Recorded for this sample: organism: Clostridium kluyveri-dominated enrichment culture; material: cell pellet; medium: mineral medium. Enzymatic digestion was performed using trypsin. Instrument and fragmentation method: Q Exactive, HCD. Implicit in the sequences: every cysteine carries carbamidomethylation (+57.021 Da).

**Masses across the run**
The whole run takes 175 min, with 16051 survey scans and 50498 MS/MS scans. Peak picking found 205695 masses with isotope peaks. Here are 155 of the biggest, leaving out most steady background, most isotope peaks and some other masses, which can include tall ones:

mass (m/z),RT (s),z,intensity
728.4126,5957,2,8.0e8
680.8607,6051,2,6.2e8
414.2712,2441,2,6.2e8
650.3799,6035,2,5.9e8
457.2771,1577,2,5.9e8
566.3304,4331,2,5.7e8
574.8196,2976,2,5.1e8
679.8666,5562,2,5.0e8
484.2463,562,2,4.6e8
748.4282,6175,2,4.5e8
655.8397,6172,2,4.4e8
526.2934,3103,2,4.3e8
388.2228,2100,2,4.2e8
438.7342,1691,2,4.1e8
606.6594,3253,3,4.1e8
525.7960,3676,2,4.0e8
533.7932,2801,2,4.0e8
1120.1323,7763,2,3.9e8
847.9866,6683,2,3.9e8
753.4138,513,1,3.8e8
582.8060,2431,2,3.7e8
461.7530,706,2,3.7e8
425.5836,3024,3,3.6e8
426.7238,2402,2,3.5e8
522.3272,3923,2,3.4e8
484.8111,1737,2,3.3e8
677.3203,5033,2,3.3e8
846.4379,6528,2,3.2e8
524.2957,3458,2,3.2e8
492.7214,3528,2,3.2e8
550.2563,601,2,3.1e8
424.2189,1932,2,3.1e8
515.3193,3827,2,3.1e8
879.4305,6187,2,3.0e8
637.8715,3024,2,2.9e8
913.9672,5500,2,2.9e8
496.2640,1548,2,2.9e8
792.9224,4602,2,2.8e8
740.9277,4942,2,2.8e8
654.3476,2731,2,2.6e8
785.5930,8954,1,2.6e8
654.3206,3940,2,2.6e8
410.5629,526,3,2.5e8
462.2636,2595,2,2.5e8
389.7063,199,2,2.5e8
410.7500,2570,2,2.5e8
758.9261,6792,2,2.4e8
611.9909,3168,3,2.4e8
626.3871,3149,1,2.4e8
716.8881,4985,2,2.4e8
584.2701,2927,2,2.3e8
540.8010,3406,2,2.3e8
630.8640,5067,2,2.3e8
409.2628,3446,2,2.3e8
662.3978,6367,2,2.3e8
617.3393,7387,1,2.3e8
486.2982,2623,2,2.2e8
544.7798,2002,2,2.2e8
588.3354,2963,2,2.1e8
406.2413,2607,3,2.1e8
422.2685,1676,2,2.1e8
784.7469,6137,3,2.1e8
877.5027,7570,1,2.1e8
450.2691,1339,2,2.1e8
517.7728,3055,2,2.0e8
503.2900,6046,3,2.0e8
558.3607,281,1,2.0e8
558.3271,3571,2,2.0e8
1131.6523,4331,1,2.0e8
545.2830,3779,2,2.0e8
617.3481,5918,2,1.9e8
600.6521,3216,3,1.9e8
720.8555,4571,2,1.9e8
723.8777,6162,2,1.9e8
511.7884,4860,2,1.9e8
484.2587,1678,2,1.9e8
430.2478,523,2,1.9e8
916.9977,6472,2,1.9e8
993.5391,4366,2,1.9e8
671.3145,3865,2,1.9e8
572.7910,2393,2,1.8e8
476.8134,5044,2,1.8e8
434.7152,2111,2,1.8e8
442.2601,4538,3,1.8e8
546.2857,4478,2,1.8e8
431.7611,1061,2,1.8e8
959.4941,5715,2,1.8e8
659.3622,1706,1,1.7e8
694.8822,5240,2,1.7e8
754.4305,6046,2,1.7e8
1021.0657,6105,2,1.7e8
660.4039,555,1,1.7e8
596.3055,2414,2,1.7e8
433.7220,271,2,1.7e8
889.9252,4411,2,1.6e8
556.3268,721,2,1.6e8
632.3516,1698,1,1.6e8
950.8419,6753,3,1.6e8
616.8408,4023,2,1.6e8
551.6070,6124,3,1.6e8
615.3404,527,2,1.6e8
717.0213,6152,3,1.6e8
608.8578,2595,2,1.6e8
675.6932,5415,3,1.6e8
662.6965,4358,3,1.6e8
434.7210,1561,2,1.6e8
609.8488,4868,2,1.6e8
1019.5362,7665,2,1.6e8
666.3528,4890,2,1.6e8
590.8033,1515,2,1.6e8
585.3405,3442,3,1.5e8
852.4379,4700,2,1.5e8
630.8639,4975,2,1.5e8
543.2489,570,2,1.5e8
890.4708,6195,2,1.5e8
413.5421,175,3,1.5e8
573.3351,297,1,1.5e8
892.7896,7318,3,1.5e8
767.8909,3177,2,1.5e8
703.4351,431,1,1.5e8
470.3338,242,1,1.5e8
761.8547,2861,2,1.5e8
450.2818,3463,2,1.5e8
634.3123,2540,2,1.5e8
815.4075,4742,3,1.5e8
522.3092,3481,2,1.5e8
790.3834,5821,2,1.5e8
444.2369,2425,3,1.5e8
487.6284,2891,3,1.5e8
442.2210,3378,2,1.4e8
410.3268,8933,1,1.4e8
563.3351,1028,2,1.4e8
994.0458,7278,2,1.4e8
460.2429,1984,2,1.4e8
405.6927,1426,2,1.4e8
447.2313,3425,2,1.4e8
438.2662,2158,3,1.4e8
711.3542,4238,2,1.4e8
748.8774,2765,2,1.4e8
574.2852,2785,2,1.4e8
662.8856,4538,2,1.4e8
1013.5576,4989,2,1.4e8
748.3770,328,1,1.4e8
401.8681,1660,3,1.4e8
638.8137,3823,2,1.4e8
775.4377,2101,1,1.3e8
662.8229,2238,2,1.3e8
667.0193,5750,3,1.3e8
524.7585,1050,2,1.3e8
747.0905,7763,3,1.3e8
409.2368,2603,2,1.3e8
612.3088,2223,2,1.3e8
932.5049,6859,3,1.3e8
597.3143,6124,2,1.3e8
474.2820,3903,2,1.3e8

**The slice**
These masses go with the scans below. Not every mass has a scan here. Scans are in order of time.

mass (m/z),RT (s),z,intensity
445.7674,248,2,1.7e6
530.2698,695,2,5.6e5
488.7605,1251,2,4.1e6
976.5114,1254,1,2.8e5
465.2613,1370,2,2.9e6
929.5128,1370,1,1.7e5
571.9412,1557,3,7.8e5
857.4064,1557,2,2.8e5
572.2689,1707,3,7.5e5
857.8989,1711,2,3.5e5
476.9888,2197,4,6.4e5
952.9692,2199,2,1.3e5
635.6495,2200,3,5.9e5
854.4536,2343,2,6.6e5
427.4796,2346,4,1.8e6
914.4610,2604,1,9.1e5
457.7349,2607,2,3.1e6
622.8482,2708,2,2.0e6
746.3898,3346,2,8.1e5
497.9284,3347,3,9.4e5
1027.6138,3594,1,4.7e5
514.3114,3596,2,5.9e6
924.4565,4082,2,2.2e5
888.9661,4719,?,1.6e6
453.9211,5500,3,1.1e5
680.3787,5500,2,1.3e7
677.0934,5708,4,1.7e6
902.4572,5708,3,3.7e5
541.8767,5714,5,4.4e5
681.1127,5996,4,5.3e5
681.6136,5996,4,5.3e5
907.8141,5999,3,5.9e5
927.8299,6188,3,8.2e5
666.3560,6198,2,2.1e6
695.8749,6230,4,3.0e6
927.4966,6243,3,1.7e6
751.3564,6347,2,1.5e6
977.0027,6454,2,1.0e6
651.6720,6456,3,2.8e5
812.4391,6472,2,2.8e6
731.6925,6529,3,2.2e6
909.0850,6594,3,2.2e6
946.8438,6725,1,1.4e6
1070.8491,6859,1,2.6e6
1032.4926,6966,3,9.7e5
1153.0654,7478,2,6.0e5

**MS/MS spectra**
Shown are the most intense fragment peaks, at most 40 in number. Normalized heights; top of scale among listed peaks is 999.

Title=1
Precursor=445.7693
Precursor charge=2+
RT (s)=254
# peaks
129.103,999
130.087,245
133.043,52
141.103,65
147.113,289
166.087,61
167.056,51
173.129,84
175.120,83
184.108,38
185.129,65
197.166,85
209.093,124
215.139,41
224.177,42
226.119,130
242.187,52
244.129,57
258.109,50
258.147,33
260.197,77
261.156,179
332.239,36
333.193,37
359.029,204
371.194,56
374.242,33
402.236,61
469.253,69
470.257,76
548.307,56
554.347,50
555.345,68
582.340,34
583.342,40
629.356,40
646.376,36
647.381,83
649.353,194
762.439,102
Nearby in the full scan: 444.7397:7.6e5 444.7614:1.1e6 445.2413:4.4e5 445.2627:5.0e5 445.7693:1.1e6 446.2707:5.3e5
Suggested sequence: KLTSSINK
Posterior probability: 0.99
Close rivals: none close
Explained peaks: 147.113 y1, 261.156 y2, 374.242 y3, 548.307 y5, 649.353 y6, 762.439 y7, 242.187 b2, 129.103 y1-H2O, 130.087 y1-NH3, 244.129 y2-NH3, 224.177 b2-H2O

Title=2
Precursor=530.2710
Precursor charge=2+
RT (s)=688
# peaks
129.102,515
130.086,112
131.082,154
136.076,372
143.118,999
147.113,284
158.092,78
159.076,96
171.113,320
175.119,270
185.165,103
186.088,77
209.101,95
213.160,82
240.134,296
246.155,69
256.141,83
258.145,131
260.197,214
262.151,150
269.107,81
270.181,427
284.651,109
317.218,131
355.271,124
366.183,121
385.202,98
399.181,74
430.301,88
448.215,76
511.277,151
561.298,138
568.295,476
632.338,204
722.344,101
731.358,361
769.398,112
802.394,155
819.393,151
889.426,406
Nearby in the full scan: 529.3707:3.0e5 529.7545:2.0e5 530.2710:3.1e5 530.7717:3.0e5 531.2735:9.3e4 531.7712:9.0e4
Suggested sequence: GISAYGHQAR
Posterior probability: 0.99
Close rivals: none close
Explained peaks: 175.119 y1, 246.155 y2, 511.277 y4, 568.295 y5, 284.651 y5^2+, 731.358 y6, 366.183 y6^2+, 802.394 y7, 889.426 y8, 171.113 b2, 258.145 b3, 158.092 y1-NH3, 240.134 b3-H2O, 399.181 b8-NH3^2+, 143.118 a2, 131.082 internal-SA-CO, 159.076 internal-SA, 136.076 Imm-Y

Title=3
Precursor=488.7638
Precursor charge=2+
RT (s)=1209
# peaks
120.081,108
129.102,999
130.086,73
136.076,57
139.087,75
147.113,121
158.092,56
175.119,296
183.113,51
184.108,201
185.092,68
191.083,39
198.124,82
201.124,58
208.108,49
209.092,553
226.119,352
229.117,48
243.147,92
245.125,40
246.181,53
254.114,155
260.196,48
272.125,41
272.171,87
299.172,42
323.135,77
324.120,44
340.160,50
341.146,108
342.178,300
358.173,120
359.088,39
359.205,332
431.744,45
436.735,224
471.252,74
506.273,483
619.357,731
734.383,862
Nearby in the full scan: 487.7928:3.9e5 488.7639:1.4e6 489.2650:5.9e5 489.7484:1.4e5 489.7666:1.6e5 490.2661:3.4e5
Suggested sequence: NKDIFPSR
Posterior probability: 0.99
Close rivals: none close
Explained peaks: 175.119 y1, 359.205 y3, 506.273 y4, 619.357 y5, 734.383 y6, 431.744 y7^2+, 243.147 b2, 358.173 b3, 471.252 b4, 158.092 y1-NH3, 245.125 y2-NH3, 342.178 y3-NH3, 226.119 b2-NH3, 340.160 b3-H2O, 341.146 b3-NH3, 185.092 internal-PS, 201.124 internal-DI-CO, 229.117 internal-DI, 120.081 Imm-F

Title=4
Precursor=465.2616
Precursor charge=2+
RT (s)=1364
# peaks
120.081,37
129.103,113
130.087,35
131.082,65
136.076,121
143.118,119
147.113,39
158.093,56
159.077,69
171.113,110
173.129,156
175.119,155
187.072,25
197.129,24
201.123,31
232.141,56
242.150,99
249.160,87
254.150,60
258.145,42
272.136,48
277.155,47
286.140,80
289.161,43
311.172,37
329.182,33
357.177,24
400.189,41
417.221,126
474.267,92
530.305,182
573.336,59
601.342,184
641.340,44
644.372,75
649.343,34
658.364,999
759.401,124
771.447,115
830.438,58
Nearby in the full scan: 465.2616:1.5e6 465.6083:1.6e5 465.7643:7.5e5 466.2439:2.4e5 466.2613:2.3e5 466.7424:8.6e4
Suggested sequence: ASLGALQNR
Posterior probability: 0.99
Close rivals: none close
Explained peaks: 175.119 y1, 289.161 y2, 417.221 y3, 530.305 y4, 601.342 y5, 658.364 y6, 771.447 y7, 159.077 b2, 329.182 b4, 158.093 y1-NH3, 272.136 y2-NH3, 641.340 y6-NH3, 254.150 b3-H2O, 311.172 b4-H2O, 131.082 a2, 143.118 internal-LG-CO, 171.113 internal-LG, 173.129 internal-SL-CO, 201.123 internal-SL, 242.150 internal-LQ, 258.145 internal-SLG

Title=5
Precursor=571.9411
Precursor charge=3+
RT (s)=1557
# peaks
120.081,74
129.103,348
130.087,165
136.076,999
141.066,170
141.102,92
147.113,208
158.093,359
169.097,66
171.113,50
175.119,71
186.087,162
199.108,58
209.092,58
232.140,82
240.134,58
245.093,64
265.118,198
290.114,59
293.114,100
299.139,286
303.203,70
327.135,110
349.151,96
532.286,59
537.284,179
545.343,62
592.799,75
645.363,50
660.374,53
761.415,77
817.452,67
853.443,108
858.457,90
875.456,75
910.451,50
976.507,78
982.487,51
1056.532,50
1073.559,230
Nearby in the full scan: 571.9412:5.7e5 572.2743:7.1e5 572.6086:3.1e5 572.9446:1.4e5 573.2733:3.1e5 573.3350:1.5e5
Suggested sequence: NAYYEPTNTDNKGVK
Posterior probability: 0.99
Close rivals: none close
Explained peaks: 147.113 y1, 303.203 y3, 545.343 y5, 660.374 y6, 761.415 y7, 875.456 y8, 976.507 y9, 1073.559 y10, 537.284 y10^2+, 186.087 b2, 349.151 b3, 129.103 y1-H2O, 130.087 y1-NH3, 1056.532 y10-NH3, 592.799 y11-H2O^2+, 158.093 a2, 171.113 internal-PT-CO, 199.108 internal-PT, 265.118 internal-YE-CO, 293.114 internal-YE, 299.139 internal-YY-CO, 327.135 internal-YY, 136.076 Imm-Y

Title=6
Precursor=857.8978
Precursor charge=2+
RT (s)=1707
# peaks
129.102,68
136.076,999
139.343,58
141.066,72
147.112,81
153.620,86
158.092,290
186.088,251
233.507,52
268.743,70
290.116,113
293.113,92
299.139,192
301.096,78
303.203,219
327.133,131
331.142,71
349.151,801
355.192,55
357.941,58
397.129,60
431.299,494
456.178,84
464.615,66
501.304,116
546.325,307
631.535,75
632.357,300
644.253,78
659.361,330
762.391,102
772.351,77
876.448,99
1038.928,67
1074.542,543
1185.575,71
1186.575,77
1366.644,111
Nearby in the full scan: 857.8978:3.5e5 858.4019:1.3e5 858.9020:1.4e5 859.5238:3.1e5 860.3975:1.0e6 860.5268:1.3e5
Compared with scan 5, the neutral mass is about 0.98 Da heavier. Recurring here: scan 5's b2, b3, y1 and y3. Moved by the same mass: that scan's y5 to 546.325, y7 to 762.391, y8 to 876.448, y10 to 1074.542.
Suggested sequence: NAYYEPTNTDN[Deamidated]KGVK
Posterior probability: 0.98
Close rivals: none close
Explained peaks: 147.112 y1, 303.203 y3, 431.299 y4, 546.325 y5, 762.391 y7, 876.448 y8, 1074.542 y10, 1366.644 y12, 186.088 b2, 349.151 b3, 129.102 y1-H2O, 1185.575 y11-H2O, 1186.575 y11-NH3, 331.142 b3-H2O, 158.092 a2, 293.113 internal-YE, 299.139 internal-YY-CO, 327.133 internal-YY, 456.178 internal-YYE, 644.253 internal-PTNTDN[Deamidated], 136.076 Imm-Y

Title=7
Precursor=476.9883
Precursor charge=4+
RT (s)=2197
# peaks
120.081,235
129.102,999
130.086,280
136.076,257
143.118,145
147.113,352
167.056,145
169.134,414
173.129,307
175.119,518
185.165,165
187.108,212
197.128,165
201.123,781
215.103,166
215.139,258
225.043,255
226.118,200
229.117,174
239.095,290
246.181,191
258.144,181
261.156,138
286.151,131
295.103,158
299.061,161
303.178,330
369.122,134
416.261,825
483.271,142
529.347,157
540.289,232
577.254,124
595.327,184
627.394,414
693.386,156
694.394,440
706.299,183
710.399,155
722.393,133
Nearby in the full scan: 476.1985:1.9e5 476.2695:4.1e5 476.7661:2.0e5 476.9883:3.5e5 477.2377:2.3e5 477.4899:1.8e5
Suggested sequence: LKDKCDICNNDIIQR
Posterior probability: 0.90
Close rivals: none close
Explained peaks: 175.119 y1, 303.178 y2, 416.261 y3, 529.347 y4, 286.151 y2-NH3

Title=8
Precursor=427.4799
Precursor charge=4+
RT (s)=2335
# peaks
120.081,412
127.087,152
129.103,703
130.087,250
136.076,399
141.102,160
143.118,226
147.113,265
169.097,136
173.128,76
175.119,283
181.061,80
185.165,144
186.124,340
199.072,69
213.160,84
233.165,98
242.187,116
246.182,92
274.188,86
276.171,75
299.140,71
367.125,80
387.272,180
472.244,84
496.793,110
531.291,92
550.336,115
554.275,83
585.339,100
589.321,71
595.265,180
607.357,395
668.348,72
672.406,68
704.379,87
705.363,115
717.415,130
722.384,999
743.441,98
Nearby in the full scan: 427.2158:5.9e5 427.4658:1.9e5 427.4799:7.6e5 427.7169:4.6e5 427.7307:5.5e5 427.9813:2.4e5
Suggested sequence: NVEN[Deamidated]GTVFKKDEVVK
Posterior probability: 0.60
Close rivals: N[Deamidated]VENGTVFKKDEVVK [0.25]
Explained peaks for the first candidate: 147.113 y1, 246.182 y2, 173.128 y3^2+, 589.321 y5, 717.415 y6, 496.793 y8^2+, 129.103 y1-H2O, 130.087 y1-NH3, 186.124 a2, 472.244 internal-KDEV, 120.081 Imm-F

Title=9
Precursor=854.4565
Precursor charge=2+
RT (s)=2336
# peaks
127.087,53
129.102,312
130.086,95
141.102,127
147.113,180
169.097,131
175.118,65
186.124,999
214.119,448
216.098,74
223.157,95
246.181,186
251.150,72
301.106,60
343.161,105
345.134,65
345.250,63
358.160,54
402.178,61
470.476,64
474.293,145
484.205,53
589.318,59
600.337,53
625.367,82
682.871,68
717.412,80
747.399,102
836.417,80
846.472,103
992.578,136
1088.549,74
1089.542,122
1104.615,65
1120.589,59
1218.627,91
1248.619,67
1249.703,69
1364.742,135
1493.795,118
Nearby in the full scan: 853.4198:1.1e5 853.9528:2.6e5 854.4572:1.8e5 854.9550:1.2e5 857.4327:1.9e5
Suggested sequence: NVEN[Deamidated]GTVFKKDEVVK at M+1
Posterior probability: 0.90
Close rivals: none close
Explained peaks: 147.113 y1, 246.181 y2, 345.250 y3, 474.293 y4, 589.318 y5, 717.412 y6, 992.578 y8, 625.367 y11^2+, 1364.742 y12, 682.871 y12^2+, 1493.795 y13, 747.399 y13^2+, 214.119 b2, 343.161 b3, 129.102 y1-H2O, 130.086 y1-NH3, 186.124 a2

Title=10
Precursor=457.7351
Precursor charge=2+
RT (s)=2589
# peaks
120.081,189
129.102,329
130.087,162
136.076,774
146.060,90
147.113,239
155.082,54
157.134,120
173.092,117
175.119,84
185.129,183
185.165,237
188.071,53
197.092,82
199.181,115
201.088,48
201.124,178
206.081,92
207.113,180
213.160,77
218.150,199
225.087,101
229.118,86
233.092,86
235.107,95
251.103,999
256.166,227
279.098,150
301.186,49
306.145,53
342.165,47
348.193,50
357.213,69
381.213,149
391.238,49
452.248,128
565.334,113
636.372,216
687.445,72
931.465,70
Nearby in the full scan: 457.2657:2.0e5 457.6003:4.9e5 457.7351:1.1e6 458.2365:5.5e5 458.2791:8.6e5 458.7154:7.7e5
Suggested sequence: DYALAYAK
Posterior probability: 0.99
Close rivals: none close
Explained peaks: 147.113 y1, 218.150 y2, 381.213 y3, 452.248 y4, 565.334 y5, 636.372 y6, 279.098 b2, 129.102 y1-H2O, 130.087 y1-NH3, 201.124 y2-NH3, 251.103 a2, 157.134 internal-AL-CO, 185.129 internal-AL, 207.113 internal-YA-CO, 235.107 internal-YA, 256.166 internal-ALA, 306.145 internal-AYA, 348.193 internal-YAL, 136.076 Imm-Y

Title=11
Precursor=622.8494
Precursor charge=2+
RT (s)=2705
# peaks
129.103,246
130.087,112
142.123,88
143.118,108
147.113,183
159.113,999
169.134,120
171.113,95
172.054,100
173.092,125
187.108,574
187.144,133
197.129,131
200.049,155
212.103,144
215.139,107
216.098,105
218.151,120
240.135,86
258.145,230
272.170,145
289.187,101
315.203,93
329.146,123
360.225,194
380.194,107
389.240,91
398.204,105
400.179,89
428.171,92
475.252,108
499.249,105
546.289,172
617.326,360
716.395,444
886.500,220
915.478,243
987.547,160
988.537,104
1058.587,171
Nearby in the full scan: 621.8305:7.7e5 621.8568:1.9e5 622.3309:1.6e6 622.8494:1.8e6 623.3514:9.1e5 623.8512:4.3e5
Suggested sequence: SVATGIVAADAAAK
Posterior probability: 0.99
Close rivals: none close
Explained peaks: 147.113 y1, 218.151 y2, 289.187 y3, 360.225 y4, 475.252 y5, 546.289 y6, 617.326 y7, 716.395 y8, 886.500 y10, 987.547 y11, 1058.587 y12, 187.108 b2, 258.145 b3, 129.103 y1-H2O, 130.087 y1-NH3, 240.135 b3-H2O, 398.204 b5-H2O, 159.113 a2, 143.118 internal-VA-CO, 171.113 internal-VA, 173.092 internal-AT, 329.146 internal-AADA

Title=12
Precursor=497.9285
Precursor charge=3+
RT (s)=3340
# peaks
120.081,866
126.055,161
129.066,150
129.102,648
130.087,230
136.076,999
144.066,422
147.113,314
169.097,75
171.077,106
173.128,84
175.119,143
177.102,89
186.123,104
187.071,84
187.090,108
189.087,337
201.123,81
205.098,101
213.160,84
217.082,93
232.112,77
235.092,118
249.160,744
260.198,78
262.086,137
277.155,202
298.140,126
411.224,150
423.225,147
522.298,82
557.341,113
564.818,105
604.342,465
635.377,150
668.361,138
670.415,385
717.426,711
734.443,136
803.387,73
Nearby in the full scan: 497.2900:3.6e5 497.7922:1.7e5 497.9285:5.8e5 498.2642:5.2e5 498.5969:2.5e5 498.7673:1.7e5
Suggested sequence: DTFGESGKPAELLK
Posterior probability: 0.90
Close rivals: none close
Explained peaks: 147.113 y1, 260.198 y2, 670.415 y6, 564.818 y11^2+, 217.082 b2, 129.102 y1-H2O, 130.087 y1-NH3, 189.087 a2, 298.140 internal-PAE, 411.224 internal-PAEL, 120.081 Imm-F

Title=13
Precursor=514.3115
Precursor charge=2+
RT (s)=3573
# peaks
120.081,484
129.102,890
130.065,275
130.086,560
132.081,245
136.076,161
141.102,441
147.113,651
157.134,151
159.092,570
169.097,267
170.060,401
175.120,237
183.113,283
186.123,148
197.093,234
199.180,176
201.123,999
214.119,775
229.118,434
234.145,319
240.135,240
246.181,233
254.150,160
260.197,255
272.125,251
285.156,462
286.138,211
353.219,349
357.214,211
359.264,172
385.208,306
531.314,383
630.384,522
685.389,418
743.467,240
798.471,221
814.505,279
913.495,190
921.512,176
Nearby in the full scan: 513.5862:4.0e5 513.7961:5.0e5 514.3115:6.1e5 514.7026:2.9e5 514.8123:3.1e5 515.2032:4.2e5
Suggested sequence: VNALVGDIVK
Posterior probability: 0.99
Close rivals: none close
Explained peaks: 147.113 y1, 246.181 y2, 359.264 y3, 531.314 y5, 630.384 y6, 743.467 y7, 814.505 y8, 214.119 b2, 285.156 b3, 129.102 y1-H2O, 130.086 y1-NH3, 197.093 b2-NH3, 186.123 a2, 272.125 internal-VGD, 286.138 internal-GDI, 385.208 internal-LVGD

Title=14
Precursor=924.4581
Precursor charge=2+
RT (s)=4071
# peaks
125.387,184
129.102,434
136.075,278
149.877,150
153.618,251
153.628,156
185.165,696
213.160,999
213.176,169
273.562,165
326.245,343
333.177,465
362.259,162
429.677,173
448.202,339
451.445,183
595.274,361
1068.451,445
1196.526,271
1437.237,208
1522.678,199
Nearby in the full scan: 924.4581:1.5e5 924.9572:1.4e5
Suggested sequence: VIIYYKDDATAFN[Deamidated]GEK
Posterior probability: 0.90
Close rivals: none close
Explained peaks: 333.177 y3, 448.202 y4, 595.274 y5, 1068.451 y10, 1522.678 y13, 213.160 b2, 326.245 b3, 129.102 y1-H2O, 185.165 a2, 136.075 Imm-Y

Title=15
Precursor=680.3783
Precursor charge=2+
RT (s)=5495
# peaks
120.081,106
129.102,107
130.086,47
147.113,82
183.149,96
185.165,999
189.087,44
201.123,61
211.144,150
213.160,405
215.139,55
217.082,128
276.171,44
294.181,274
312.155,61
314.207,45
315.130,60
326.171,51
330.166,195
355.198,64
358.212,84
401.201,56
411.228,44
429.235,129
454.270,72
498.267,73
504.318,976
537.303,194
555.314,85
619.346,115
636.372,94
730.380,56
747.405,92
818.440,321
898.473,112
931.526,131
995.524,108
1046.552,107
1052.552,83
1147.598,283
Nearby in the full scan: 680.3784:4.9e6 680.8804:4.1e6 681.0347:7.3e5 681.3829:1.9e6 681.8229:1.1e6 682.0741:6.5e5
Suggested sequence: VITDIAQDPLFK
Posterior probability: 0.99
Close rivals: none close
Explained peaks: 147.113 y1, 294.181 y2, 504.318 y4, 619.346 y5, 747.405 y6, 818.440 y7, 931.526 y8, 1046.552 y9, 1147.598 y10, 213.160 b2, 314.207 b3, 429.235 b4, 129.102 y1-H2O, 130.086 y1-NH3, 276.171 y2-H2O, 730.380 y6-NH3, 411.228 b4-H2O, 185.165 a2, 183.149 internal-PL-CO, 189.087 internal-TD-CO, 211.144 internal-PL, 215.139 internal-IT, 217.082 internal-TD, 312.155 internal-ITD-H2O, 315.130 internal-AQD, 326.171 internal-DPL, 330.166 internal-ITD, 358.212 internal-PLF, 401.201 internal-TDIA, 120.081 Imm-F

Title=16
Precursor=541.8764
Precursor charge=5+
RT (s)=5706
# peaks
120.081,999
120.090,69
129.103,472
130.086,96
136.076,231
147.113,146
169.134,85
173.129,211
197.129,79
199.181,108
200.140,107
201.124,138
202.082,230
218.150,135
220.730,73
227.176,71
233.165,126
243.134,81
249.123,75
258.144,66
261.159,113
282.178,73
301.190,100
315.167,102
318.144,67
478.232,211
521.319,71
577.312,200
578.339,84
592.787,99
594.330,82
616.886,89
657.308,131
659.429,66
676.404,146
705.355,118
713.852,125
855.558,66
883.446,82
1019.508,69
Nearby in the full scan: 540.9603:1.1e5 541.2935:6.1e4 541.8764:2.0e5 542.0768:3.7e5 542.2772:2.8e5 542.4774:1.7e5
Suggested sequence: KEGYVQISNIFLETAENEREHAK
Posterior probability: 0.99
Close rivals: none close
Explained peaks: 147.113 y1, 218.150 y2, 883.446 y7, 592.787 y10^2+, 657.308 y11^2+, 713.852 y12^2+, 258.144 b2, 315.167 b3, 478.232 b4, 705.355 b6, 1019.508 b9, 129.103 y1-H2O, 130.086 y1-NH3, 200.140 y2-H2O, 201.124 y2-NH3, 202.082 internal-SN, 233.165 internal-IF-CO, 243.134 internal-LE, 261.159 internal-IF, 120.081 Imm-F, 136.076 Imm-Y

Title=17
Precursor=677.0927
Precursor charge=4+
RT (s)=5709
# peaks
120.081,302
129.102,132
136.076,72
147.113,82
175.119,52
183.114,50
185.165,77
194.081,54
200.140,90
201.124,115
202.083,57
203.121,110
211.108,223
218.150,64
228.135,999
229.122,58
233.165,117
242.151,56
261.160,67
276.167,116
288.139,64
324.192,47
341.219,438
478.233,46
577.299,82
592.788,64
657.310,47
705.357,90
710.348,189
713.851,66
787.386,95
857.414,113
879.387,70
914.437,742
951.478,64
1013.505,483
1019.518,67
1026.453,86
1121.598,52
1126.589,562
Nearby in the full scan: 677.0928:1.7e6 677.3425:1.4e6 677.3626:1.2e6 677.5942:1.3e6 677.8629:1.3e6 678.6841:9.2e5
Same neutral mass as scan 16, in a different charge state and at about the same time. Recurring here: that scan's b4, b6, b9, y1, y2, y10^2+, y11^2+ and y12^2+.
Suggested sequence: KEGYVQISNIFLETAENEREHAK
Posterior probability: 0.90
Close rivals: none close
Explained peaks: 147.113 y1, 218.150 y2, 592.788 y10^2+, 657.310 y11^2+, 713.851 y12^2+, 787.386 y13^2+, 478.233 b4, 577.299 b5, 705.357 b6, 1019.518 b9, 129.102 y1-H2O, 200.140 y2-H2O, 201.124 y2-NH3, 341.219 internal-VQI, 120.081 Imm-F, 136.076 Imm-Y

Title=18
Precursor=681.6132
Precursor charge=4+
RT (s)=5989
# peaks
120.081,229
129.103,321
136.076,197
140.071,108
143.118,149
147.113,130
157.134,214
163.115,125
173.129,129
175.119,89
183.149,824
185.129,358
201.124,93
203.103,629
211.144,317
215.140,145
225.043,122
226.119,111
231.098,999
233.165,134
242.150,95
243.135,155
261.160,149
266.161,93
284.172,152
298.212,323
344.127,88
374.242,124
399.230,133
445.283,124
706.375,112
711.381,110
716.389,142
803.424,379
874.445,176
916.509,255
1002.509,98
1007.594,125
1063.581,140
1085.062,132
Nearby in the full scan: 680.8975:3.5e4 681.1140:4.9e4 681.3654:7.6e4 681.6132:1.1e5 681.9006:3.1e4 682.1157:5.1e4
Suggested sequence: TEIPIPMDKPQVGSILQYDVNVHK at M+2
Posterior probability: 0.85
Close rivals: none close
Explained peaks: 147.113 y1, 284.172 y2, 711.381 y6, 874.445 y7, 1002.509 y8, 231.098 b2, 129.103 y1-H2O, 266.161 y2-H2O, 203.103 a2, 344.127 internal-PMD, 136.076 Imm-Y

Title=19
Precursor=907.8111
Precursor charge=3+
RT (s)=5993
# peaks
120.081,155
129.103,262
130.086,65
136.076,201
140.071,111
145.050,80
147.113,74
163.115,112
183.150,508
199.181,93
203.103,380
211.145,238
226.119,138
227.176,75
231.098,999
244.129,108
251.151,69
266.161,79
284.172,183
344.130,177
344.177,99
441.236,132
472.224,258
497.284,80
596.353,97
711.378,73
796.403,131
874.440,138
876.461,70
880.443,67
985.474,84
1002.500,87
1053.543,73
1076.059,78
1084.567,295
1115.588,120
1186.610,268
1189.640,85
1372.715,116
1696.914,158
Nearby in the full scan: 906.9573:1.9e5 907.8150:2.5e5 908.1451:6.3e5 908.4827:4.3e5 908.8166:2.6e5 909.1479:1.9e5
Suggested sequence: TEIPIPMDKPQVGSILQYDVNVHK
Posterior probability: 0.99
Close rivals: none close
Explained peaks: 147.113 y1, 284.172 y2, 497.284 y4, 596.353 y5, 711.378 y6, 874.440 y7, 1002.500 y8, 1115.588 y9, 1372.715 y12, 1696.914 y15, 1084.567 y19^2+, 1189.640 y21^2+, 231.098 b2, 344.177 b3, 441.236 b4, 129.103 y1-H2O, 130.086 y1-NH3, 266.161 y2-H2O, 985.474 y8-NH3, 1076.059 y19-NH3^2+, 203.103 a2, 183.150 internal-IP-CO, 199.181 internal-IL-CO, 211.145 internal-IP, 226.119 internal-PQ, 227.176 internal-IL, 244.129 internal-DK, 344.130 internal-PMD, 472.224 internal-PMDK, 136.076 Imm-Y

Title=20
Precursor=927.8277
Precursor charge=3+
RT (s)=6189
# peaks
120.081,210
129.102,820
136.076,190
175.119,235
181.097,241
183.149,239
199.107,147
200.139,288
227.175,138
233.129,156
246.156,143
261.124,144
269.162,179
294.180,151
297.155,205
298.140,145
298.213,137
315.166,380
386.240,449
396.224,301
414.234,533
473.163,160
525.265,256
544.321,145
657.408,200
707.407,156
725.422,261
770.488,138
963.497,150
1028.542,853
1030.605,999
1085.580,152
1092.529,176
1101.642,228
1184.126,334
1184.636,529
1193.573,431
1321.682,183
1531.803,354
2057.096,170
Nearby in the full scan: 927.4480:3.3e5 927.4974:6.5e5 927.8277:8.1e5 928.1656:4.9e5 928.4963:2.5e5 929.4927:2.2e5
Suggested sequence: KADVPTIPGIQEPIKTEEQALEFAR at M+1
Posterior probability: 0.85
Close rivals: none close
Explained peaks: 175.119 y1, 246.156 y2, 963.497 y8, 1092.529 y9, 1193.573 y10, 1321.682 y11, 1531.803 y13, 1028.542 y18^2+, 1184.126 y21^2+, 200.139 b2, 315.166 b3, 414.234 b4, 725.422 b7, 297.155 b3-H2O, 298.140 b3-NH3, 396.224 b4-H2O, 199.107 b4-NH3^2+, 707.407 b7-H2O, 2057.096 b19-H2O, 386.240 a4, 525.265 internal-PGIQE, 120.081 Imm-F, 1184.636 y21^2+ M+1

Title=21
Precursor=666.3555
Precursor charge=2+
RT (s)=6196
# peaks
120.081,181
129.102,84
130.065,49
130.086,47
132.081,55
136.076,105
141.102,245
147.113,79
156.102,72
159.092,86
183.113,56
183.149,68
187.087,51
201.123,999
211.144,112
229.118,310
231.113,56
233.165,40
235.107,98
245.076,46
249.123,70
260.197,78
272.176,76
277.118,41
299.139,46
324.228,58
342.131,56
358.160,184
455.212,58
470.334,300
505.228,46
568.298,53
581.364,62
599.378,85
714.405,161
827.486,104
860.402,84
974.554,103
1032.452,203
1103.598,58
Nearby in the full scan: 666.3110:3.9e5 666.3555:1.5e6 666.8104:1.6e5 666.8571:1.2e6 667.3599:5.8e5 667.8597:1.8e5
Suggested sequence: DIEFIDEPIIK
Posterior probability: 0.99
Close rivals: none close
Explained peaks: 147.113 y1, 260.197 y2, 470.334 y4, 599.378 y5, 714.405 y6, 827.486 y7, 974.554 y8, 1103.598 y9, 229.118 b2, 358.160 b3, 505.228 b4, 129.102 y1-H2O, 130.086 y1-NH3, 581.364 y5-H2O, 201.123 a2, 183.149 internal-PI-CO, 211.144 internal-PI, 245.076 internal-DE, 249.123 internal-EF-CO, 277.118 internal-EF, 324.228 internal-PII, 342.131 internal-DEP, 455.212 internal-IDEP, 120.081 Imm-F

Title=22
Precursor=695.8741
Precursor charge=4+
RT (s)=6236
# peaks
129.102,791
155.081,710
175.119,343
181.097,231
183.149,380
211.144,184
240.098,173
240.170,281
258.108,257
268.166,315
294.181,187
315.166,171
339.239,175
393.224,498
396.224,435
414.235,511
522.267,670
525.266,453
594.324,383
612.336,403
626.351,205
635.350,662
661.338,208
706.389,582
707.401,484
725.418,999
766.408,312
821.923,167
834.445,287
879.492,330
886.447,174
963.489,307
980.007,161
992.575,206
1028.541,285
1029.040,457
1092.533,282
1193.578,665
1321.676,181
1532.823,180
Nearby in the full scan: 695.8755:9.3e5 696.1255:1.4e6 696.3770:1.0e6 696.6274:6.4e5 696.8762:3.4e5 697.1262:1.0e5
Suggested sequence: KADVPTIPGIQEPIKTEEQALEFAR
Posterior probability: 0.99
Close rivals: none close
Explained peaks: 175.119 y1, 393.224 y3, 522.267 y4, 635.350 y5, 706.389 y6, 834.445 y7, 963.489 y8, 1092.533 y9, 1193.578 y10, 1321.676 y11, 661.338 y11^2+, 766.408 y13^2+, 980.007 y17^2+, 1028.541 y18^2+, 315.166 b3, 414.235 b4, 612.336 b6, 725.418 b7, 879.492 b9, 992.575 b10, 821.923 y14-H2O^2+, 886.447 y15-NH3^2+, 396.224 b4-H2O, 594.324 b6-H2O, 707.401 b7-H2O, 1029.040 b19-H2O^2+, 155.081 internal-PG, 183.149 internal-IP-CO, 211.144 internal-IP, 240.098 internal-QE-H2O, 258.108 internal-QE, 268.166 internal-IPG, 339.239 internal-PIK, 525.266 internal-PGIQE

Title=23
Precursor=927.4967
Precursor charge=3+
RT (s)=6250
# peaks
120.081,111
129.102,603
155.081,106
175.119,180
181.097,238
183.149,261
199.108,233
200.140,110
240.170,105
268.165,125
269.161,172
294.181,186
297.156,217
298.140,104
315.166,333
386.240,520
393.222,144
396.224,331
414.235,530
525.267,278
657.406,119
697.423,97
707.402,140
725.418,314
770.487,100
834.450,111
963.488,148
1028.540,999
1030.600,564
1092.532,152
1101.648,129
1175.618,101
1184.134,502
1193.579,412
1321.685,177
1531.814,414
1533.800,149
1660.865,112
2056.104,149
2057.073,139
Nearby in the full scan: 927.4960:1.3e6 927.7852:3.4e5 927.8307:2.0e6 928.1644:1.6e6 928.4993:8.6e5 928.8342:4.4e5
Same neutral mass as scan 22, in a different charge state and at about the same time. Shared peaks include that scan's y1, y3, y7, y8, y9, y10, y11 and y18^2+.
Suggested sequence: KADVPTIPGIQEPIKTEEQALEFAR
Posterior probability: 0.99
Close rivals: none close
Explained peaks: 175.119 y1, 393.222 y3, 834.450 y7, 963.488 y8, 1092.532 y9, 1193.579 y10, 1321.685 y11, 1531.814 y13, 1660.865 y14, 1028.540 y18^2+, 1184.134 y21^2+, 200.140 b2, 315.166 b3, 414.235 b4, 725.418 b7, 1175.618 y21-NH3^2+, 297.156 b3-H2O, 298.140 b3-NH3, 396.224 b4-H2O, 199.108 b4-NH3^2+, 707.402 b7-H2O, 2057.073 b19-H2O, 386.240 a4, 697.423 a7, 155.081 internal-PG, 268.165 internal-IPG, 525.267 internal-PGIQE, 120.081 Imm-F

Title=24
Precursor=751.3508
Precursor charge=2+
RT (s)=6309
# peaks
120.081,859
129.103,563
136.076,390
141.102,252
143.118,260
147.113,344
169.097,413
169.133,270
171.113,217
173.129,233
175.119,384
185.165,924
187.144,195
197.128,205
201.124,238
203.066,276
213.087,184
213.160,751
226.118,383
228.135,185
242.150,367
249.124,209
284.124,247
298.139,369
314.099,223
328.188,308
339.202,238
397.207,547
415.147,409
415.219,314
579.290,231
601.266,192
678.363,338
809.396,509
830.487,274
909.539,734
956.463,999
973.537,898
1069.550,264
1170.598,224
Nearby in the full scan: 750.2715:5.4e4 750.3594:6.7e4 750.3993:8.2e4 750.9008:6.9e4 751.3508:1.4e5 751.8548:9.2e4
Suggested sequence: DSETLFMVEQFR
Posterior probability: 0.99
Close rivals: none close
Explained peaks: 175.119 y1, 579.290 y4, 678.363 y5, 809.396 y6, 956.463 y7, 1069.550 y8, 1170.598 y9, 203.066 b2, 314.099 b3-H2O, 415.147 b4-H2O, 120.081 Imm-F

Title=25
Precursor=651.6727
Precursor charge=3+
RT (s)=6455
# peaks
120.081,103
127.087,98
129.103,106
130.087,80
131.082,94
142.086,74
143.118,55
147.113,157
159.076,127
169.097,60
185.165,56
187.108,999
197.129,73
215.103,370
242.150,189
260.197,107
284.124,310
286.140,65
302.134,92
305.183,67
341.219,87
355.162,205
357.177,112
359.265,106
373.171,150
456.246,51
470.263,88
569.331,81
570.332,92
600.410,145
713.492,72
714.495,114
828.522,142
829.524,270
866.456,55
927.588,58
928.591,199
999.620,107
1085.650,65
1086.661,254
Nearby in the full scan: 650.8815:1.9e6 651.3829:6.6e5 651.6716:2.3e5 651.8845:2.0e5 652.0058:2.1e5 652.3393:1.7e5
Suggested sequence: AAVIGSGMTGLETAEFLASK
Posterior probability: 0.60
Close rivals: none close
Explained peaks: 147.113 y1, 305.183 y3, 866.456 y8, 242.150 b3, 129.103 y1-H2O, 130.087 y1-NH3, 120.081 Imm-F
Probably co-isolated: DVSAVDLGAIVIK (2+, m/z 650.38): 215.103 b2, 260.197 y2, 302.134 b3, 359.265 y3, 373.171 b4, 600.410 y6, 713.492 y7, 828.522 y8, 927.588 y9, 1085.650 y11

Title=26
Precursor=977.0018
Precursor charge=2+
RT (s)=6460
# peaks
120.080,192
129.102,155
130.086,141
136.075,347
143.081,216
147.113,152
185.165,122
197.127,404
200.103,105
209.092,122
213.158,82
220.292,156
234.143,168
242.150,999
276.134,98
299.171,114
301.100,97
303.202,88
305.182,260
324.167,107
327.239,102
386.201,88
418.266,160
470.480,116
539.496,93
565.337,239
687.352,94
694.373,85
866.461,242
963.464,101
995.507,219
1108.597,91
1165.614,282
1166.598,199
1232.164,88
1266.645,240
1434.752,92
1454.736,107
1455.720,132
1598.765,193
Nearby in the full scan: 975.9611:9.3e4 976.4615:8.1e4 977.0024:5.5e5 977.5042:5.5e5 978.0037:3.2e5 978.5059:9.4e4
Suggested sequence: AAVIGSGMTGLETAEFLASK
Posterior probability: 0.99
Close rivals: none close
Explained peaks: 147.113 y1, 234.143 y2, 305.182 y3, 418.266 y4, 565.337 y5, 694.373 y6, 866.461 y8, 995.507 y9, 1108.597 y10, 1165.614 y11, 1266.645 y12, 1454.736 y14, 1598.765 y16, 143.081 b2, 242.150 b3, 687.352 b8, 129.102 y1-H2O, 130.086 y1-NH3, 185.165 internal-VI-CO, 213.158 internal-VI, 120.080 Imm-F

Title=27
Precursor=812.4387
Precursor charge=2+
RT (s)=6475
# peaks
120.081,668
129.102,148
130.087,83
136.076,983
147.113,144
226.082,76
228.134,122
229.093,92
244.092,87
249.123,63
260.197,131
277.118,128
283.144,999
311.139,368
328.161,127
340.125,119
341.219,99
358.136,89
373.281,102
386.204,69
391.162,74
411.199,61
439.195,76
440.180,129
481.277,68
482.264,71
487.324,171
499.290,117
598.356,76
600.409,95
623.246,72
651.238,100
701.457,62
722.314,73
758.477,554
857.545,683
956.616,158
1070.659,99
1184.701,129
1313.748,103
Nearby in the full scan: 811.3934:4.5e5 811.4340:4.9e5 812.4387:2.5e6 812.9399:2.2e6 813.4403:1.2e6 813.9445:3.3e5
Suggested sequence: YFENNVVGTLNLLK
Posterior probability: 0.99
Close rivals: none close
Explained peaks: 147.113 y1, 260.197 y2, 373.281 y3, 487.324 y4, 600.409 y5, 701.457 y6, 758.477 y7, 857.545 y8, 956.616 y9, 1070.659 y10, 1184.701 y11, 1313.748 y12, 311.139 b2, 440.180 b3, 129.102 y1-H2O, 130.087 y1-NH3, 651.238 b5-NH3, 283.144 a2, 226.082 internal-EN-H2O, 228.134 internal-LN, 229.093 internal-NN, 244.092 internal-EN, 249.123 internal-FE-CO, 277.118 internal-FE, 328.161 internal-NNV, 340.125 internal-ENN-H2O, 341.219 internal-LNL, 358.136 internal-ENN, 386.204 internal-GTLN, 391.162 internal-FEN, 120.081 Imm-F, 136.076 Imm-Y

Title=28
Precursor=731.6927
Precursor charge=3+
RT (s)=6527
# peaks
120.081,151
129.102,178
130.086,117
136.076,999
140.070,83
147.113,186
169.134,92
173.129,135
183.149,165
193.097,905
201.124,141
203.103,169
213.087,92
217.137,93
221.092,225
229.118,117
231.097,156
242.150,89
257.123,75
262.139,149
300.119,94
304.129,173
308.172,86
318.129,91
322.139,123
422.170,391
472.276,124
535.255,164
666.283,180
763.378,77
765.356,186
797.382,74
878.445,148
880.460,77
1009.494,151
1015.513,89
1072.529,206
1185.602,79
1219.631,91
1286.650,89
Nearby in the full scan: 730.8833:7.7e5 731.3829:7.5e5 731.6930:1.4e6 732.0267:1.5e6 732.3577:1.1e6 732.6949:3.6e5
Suggested sequence: GYTESLQQTIGHIVMICDK
Posterior probability: 0.99
Close rivals: none close
Explained peaks: 147.113 y1, 262.139 y2, 422.170 y3, 535.255 y4, 765.356 y6, 878.445 y7, 1015.513 y8, 1072.529 y9, 1185.602 y10, 1286.650 y11, 221.092 b2, 322.139 b3, 129.102 y1-H2O, 130.086 y1-NH3, 763.378 y13-NH3^2+, 304.129 b3-H2O, 193.097 a2, 173.129 internal-SL-CO, 201.124 internal-SL, 203.103 internal-TE-CO, 213.087 internal-TE-H2O, 231.097 internal-TE, 242.150 internal-LQ, 257.123 internal-QQ, 300.119 internal-TES-H2O, 308.172 internal-IGH, 318.129 internal-TES, 136.076 Imm-Y

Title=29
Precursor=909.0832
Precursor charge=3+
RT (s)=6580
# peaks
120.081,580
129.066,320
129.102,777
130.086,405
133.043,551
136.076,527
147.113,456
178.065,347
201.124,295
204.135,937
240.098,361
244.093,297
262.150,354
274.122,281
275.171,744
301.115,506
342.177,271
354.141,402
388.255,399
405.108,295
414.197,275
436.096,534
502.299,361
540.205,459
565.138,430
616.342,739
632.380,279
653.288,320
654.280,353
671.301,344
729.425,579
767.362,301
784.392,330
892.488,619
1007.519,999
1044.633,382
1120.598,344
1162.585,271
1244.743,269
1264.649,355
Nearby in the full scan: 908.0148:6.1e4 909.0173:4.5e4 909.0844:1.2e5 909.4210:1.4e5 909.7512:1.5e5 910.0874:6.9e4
Suggested sequence: EQNEGLIICCDEGSIDYLNNLAGK
Posterior probability: 0.99
Close rivals: none close
Explained peaks: 147.113 y1, 204.135 y2, 275.171 y3, 388.255 y4, 502.299 y5, 616.342 y6, 729.425 y7, 892.488 y8, 1007.519 y9, 1120.598 y10, 1264.649 y12, 671.301 b6, 784.392 b7, 129.102 y1-H2O, 130.086 y1-NH3, 240.098 b2-H2O, 354.141 b3-H2O, 540.205 b5-H2O, 653.288 b6-H2O, 654.280 b6-NH3, 767.362 b7-NH3, 129.066 internal-AG, 201.124 internal-SI, 244.093 internal-NE, 274.122 internal-IC, 301.115 internal-NEG, 342.177 internal-LNN, 405.108 internal-CDE, 414.197 internal-NEGL, 436.096 internal-CCD, 565.138 internal-CCDE, 133.043 Imm-C(cam), 136.076 Imm-Y

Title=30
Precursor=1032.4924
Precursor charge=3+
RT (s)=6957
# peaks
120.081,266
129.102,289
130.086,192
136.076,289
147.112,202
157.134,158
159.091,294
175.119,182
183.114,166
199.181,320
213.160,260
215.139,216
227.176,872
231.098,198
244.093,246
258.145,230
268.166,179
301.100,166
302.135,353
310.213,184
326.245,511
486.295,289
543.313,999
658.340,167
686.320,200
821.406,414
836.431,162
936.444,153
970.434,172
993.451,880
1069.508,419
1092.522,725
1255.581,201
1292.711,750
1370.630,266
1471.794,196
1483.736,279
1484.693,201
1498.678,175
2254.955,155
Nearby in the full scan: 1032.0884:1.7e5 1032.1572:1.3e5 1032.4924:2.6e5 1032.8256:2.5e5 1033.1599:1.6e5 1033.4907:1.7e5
Suggested sequence: GNNFTGHELVTEAIIDQYVGDYDGPLEK at M+1
Posterior probability: 0.99
Close rivals: none close
Explained peaks: 147.112 y1, 486.295 y4, 543.313 y5, 658.340 y6, 821.406 y7, 936.444 y8, 993.451 y9, 1092.522 y10, 1255.581 y11, 1498.678 y13, 970.434 b9, 1069.508 b10, 1370.630 b13, 1483.736 b14, 129.102 y1-H2O, 130.086 y1-NH3, 258.145 y2-H2O, 199.181 internal-II-CO, 213.160 internal-LV, 227.176 internal-II, 231.098 internal-TE, 244.093 internal-DQ, 268.166 internal-GPL, 302.135 internal-TEA, 120.081 Imm-F, 136.076 Imm-Y

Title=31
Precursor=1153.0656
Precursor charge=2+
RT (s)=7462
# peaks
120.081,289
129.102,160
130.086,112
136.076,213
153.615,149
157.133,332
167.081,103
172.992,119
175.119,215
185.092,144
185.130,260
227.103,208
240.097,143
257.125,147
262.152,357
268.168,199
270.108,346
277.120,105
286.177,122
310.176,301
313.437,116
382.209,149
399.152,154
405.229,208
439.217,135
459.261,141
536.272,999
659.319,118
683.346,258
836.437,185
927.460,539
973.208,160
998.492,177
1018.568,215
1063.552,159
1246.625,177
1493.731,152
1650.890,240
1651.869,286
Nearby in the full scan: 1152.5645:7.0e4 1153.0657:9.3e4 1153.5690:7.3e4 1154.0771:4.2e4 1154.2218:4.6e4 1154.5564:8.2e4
Suggested sequence: ALTNPGDEFITFAPFFPEYK at M+1
Posterior probability: 0.90
Close rivals: none close
Explained peaks: 310.176 y2, 439.217 y3, 536.272 y4, 683.346 y5, 927.460 y7, 998.492 y8, 1246.625 y10, 185.130 b2, 286.177 b3, 129.102 y1-H2O, 130.086 y1-NH3, 268.168 b3-H2O, 382.209 b4-H2O, 157.133 a2, 227.103 internal-PE, 270.108 internal-PGD, 277.120 internal-EF, 399.152 internal-PGDE, 120.081 Imm-F, 136.076 Imm-Y

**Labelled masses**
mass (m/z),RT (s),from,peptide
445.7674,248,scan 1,KLTSSINK
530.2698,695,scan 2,GISAYGHQAR
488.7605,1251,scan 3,NKDIFPSR
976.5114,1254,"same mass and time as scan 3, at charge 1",NKDIFPSR
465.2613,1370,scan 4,ASLGALQNR
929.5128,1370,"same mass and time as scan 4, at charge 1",ASLGALQNR
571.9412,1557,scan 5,NAYYEPTNTDNKGVK
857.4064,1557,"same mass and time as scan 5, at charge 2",NAYYEPTNTDNKGVK
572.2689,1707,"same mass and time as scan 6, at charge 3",NAYYEPTNTDN[Deamidated]KGVK
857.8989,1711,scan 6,NAYYEPTNTDN[Deamidated]KGVK
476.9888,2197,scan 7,LKDKCDICNNDIIQR
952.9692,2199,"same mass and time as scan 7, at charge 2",LKDKCDICNNDIIQR
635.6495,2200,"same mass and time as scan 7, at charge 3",LKDKCDICNNDIIQR
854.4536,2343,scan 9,NVEN[Deamidated]GTVFKKDEVVK at M+1
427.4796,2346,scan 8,NVEN[Deamidated]GTVFKKDEVVK (uncertain)
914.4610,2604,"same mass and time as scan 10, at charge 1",DYALAYAK
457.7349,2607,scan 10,DYALAYAK
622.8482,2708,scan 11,SVATGIVAADAAAK
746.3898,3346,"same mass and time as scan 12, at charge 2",DTFGESGKPAELLK
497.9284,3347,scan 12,DTFGESGKPAELLK
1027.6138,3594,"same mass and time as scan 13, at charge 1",VNALVGDIVK
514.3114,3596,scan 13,VNALVGDIVK
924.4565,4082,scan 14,VIIYYKDDATAFN[Deamidated]GEK
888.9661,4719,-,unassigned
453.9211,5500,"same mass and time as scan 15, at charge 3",VITDIAQDPLFK
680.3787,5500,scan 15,VITDIAQDPLFK
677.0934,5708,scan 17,KEGYVQISNIFLETAENEREHAK
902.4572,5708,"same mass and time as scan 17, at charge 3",KEGYVQISNIFLETAENEREHAK
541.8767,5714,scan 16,KEGYVQISNIFLETAENEREHAK
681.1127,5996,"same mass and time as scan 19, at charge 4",TEIPIPMDKPQVGSILQYDVNVHK
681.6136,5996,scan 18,TEIPIPMDKPQVGSILQYDVNVHK at M+2
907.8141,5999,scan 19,TEIPIPMDKPQVGSILQYDVNVHK
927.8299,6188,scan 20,KADVPTIPGIQEPIKTEEQALEFAR at M+1
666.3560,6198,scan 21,DIEFIDEPIIK
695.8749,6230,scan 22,KADVPTIPGIQEPIKTEEQALEFAR
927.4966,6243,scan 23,KADVPTIPGIQEPIKTEEQALEFAR
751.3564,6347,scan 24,DSETLFMVEQFR
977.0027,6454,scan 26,AAVIGSGMTGLETAEFLASK
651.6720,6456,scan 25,AAVIGSGMTGLETAEFLASK (uncertain)
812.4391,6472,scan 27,YFENNVVGTLNLLK
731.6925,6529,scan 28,GYTESLQQTIGHIVMICDK
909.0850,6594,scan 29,EQNEGLIICCDEGSIDYLNNLAGK
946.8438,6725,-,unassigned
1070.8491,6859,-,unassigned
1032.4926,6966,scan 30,GNNFTGHELVTEAIIDQYVGDYDGPLEK at M+1
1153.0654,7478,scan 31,ALTNPGDEFITFAPFFPEYK at M+1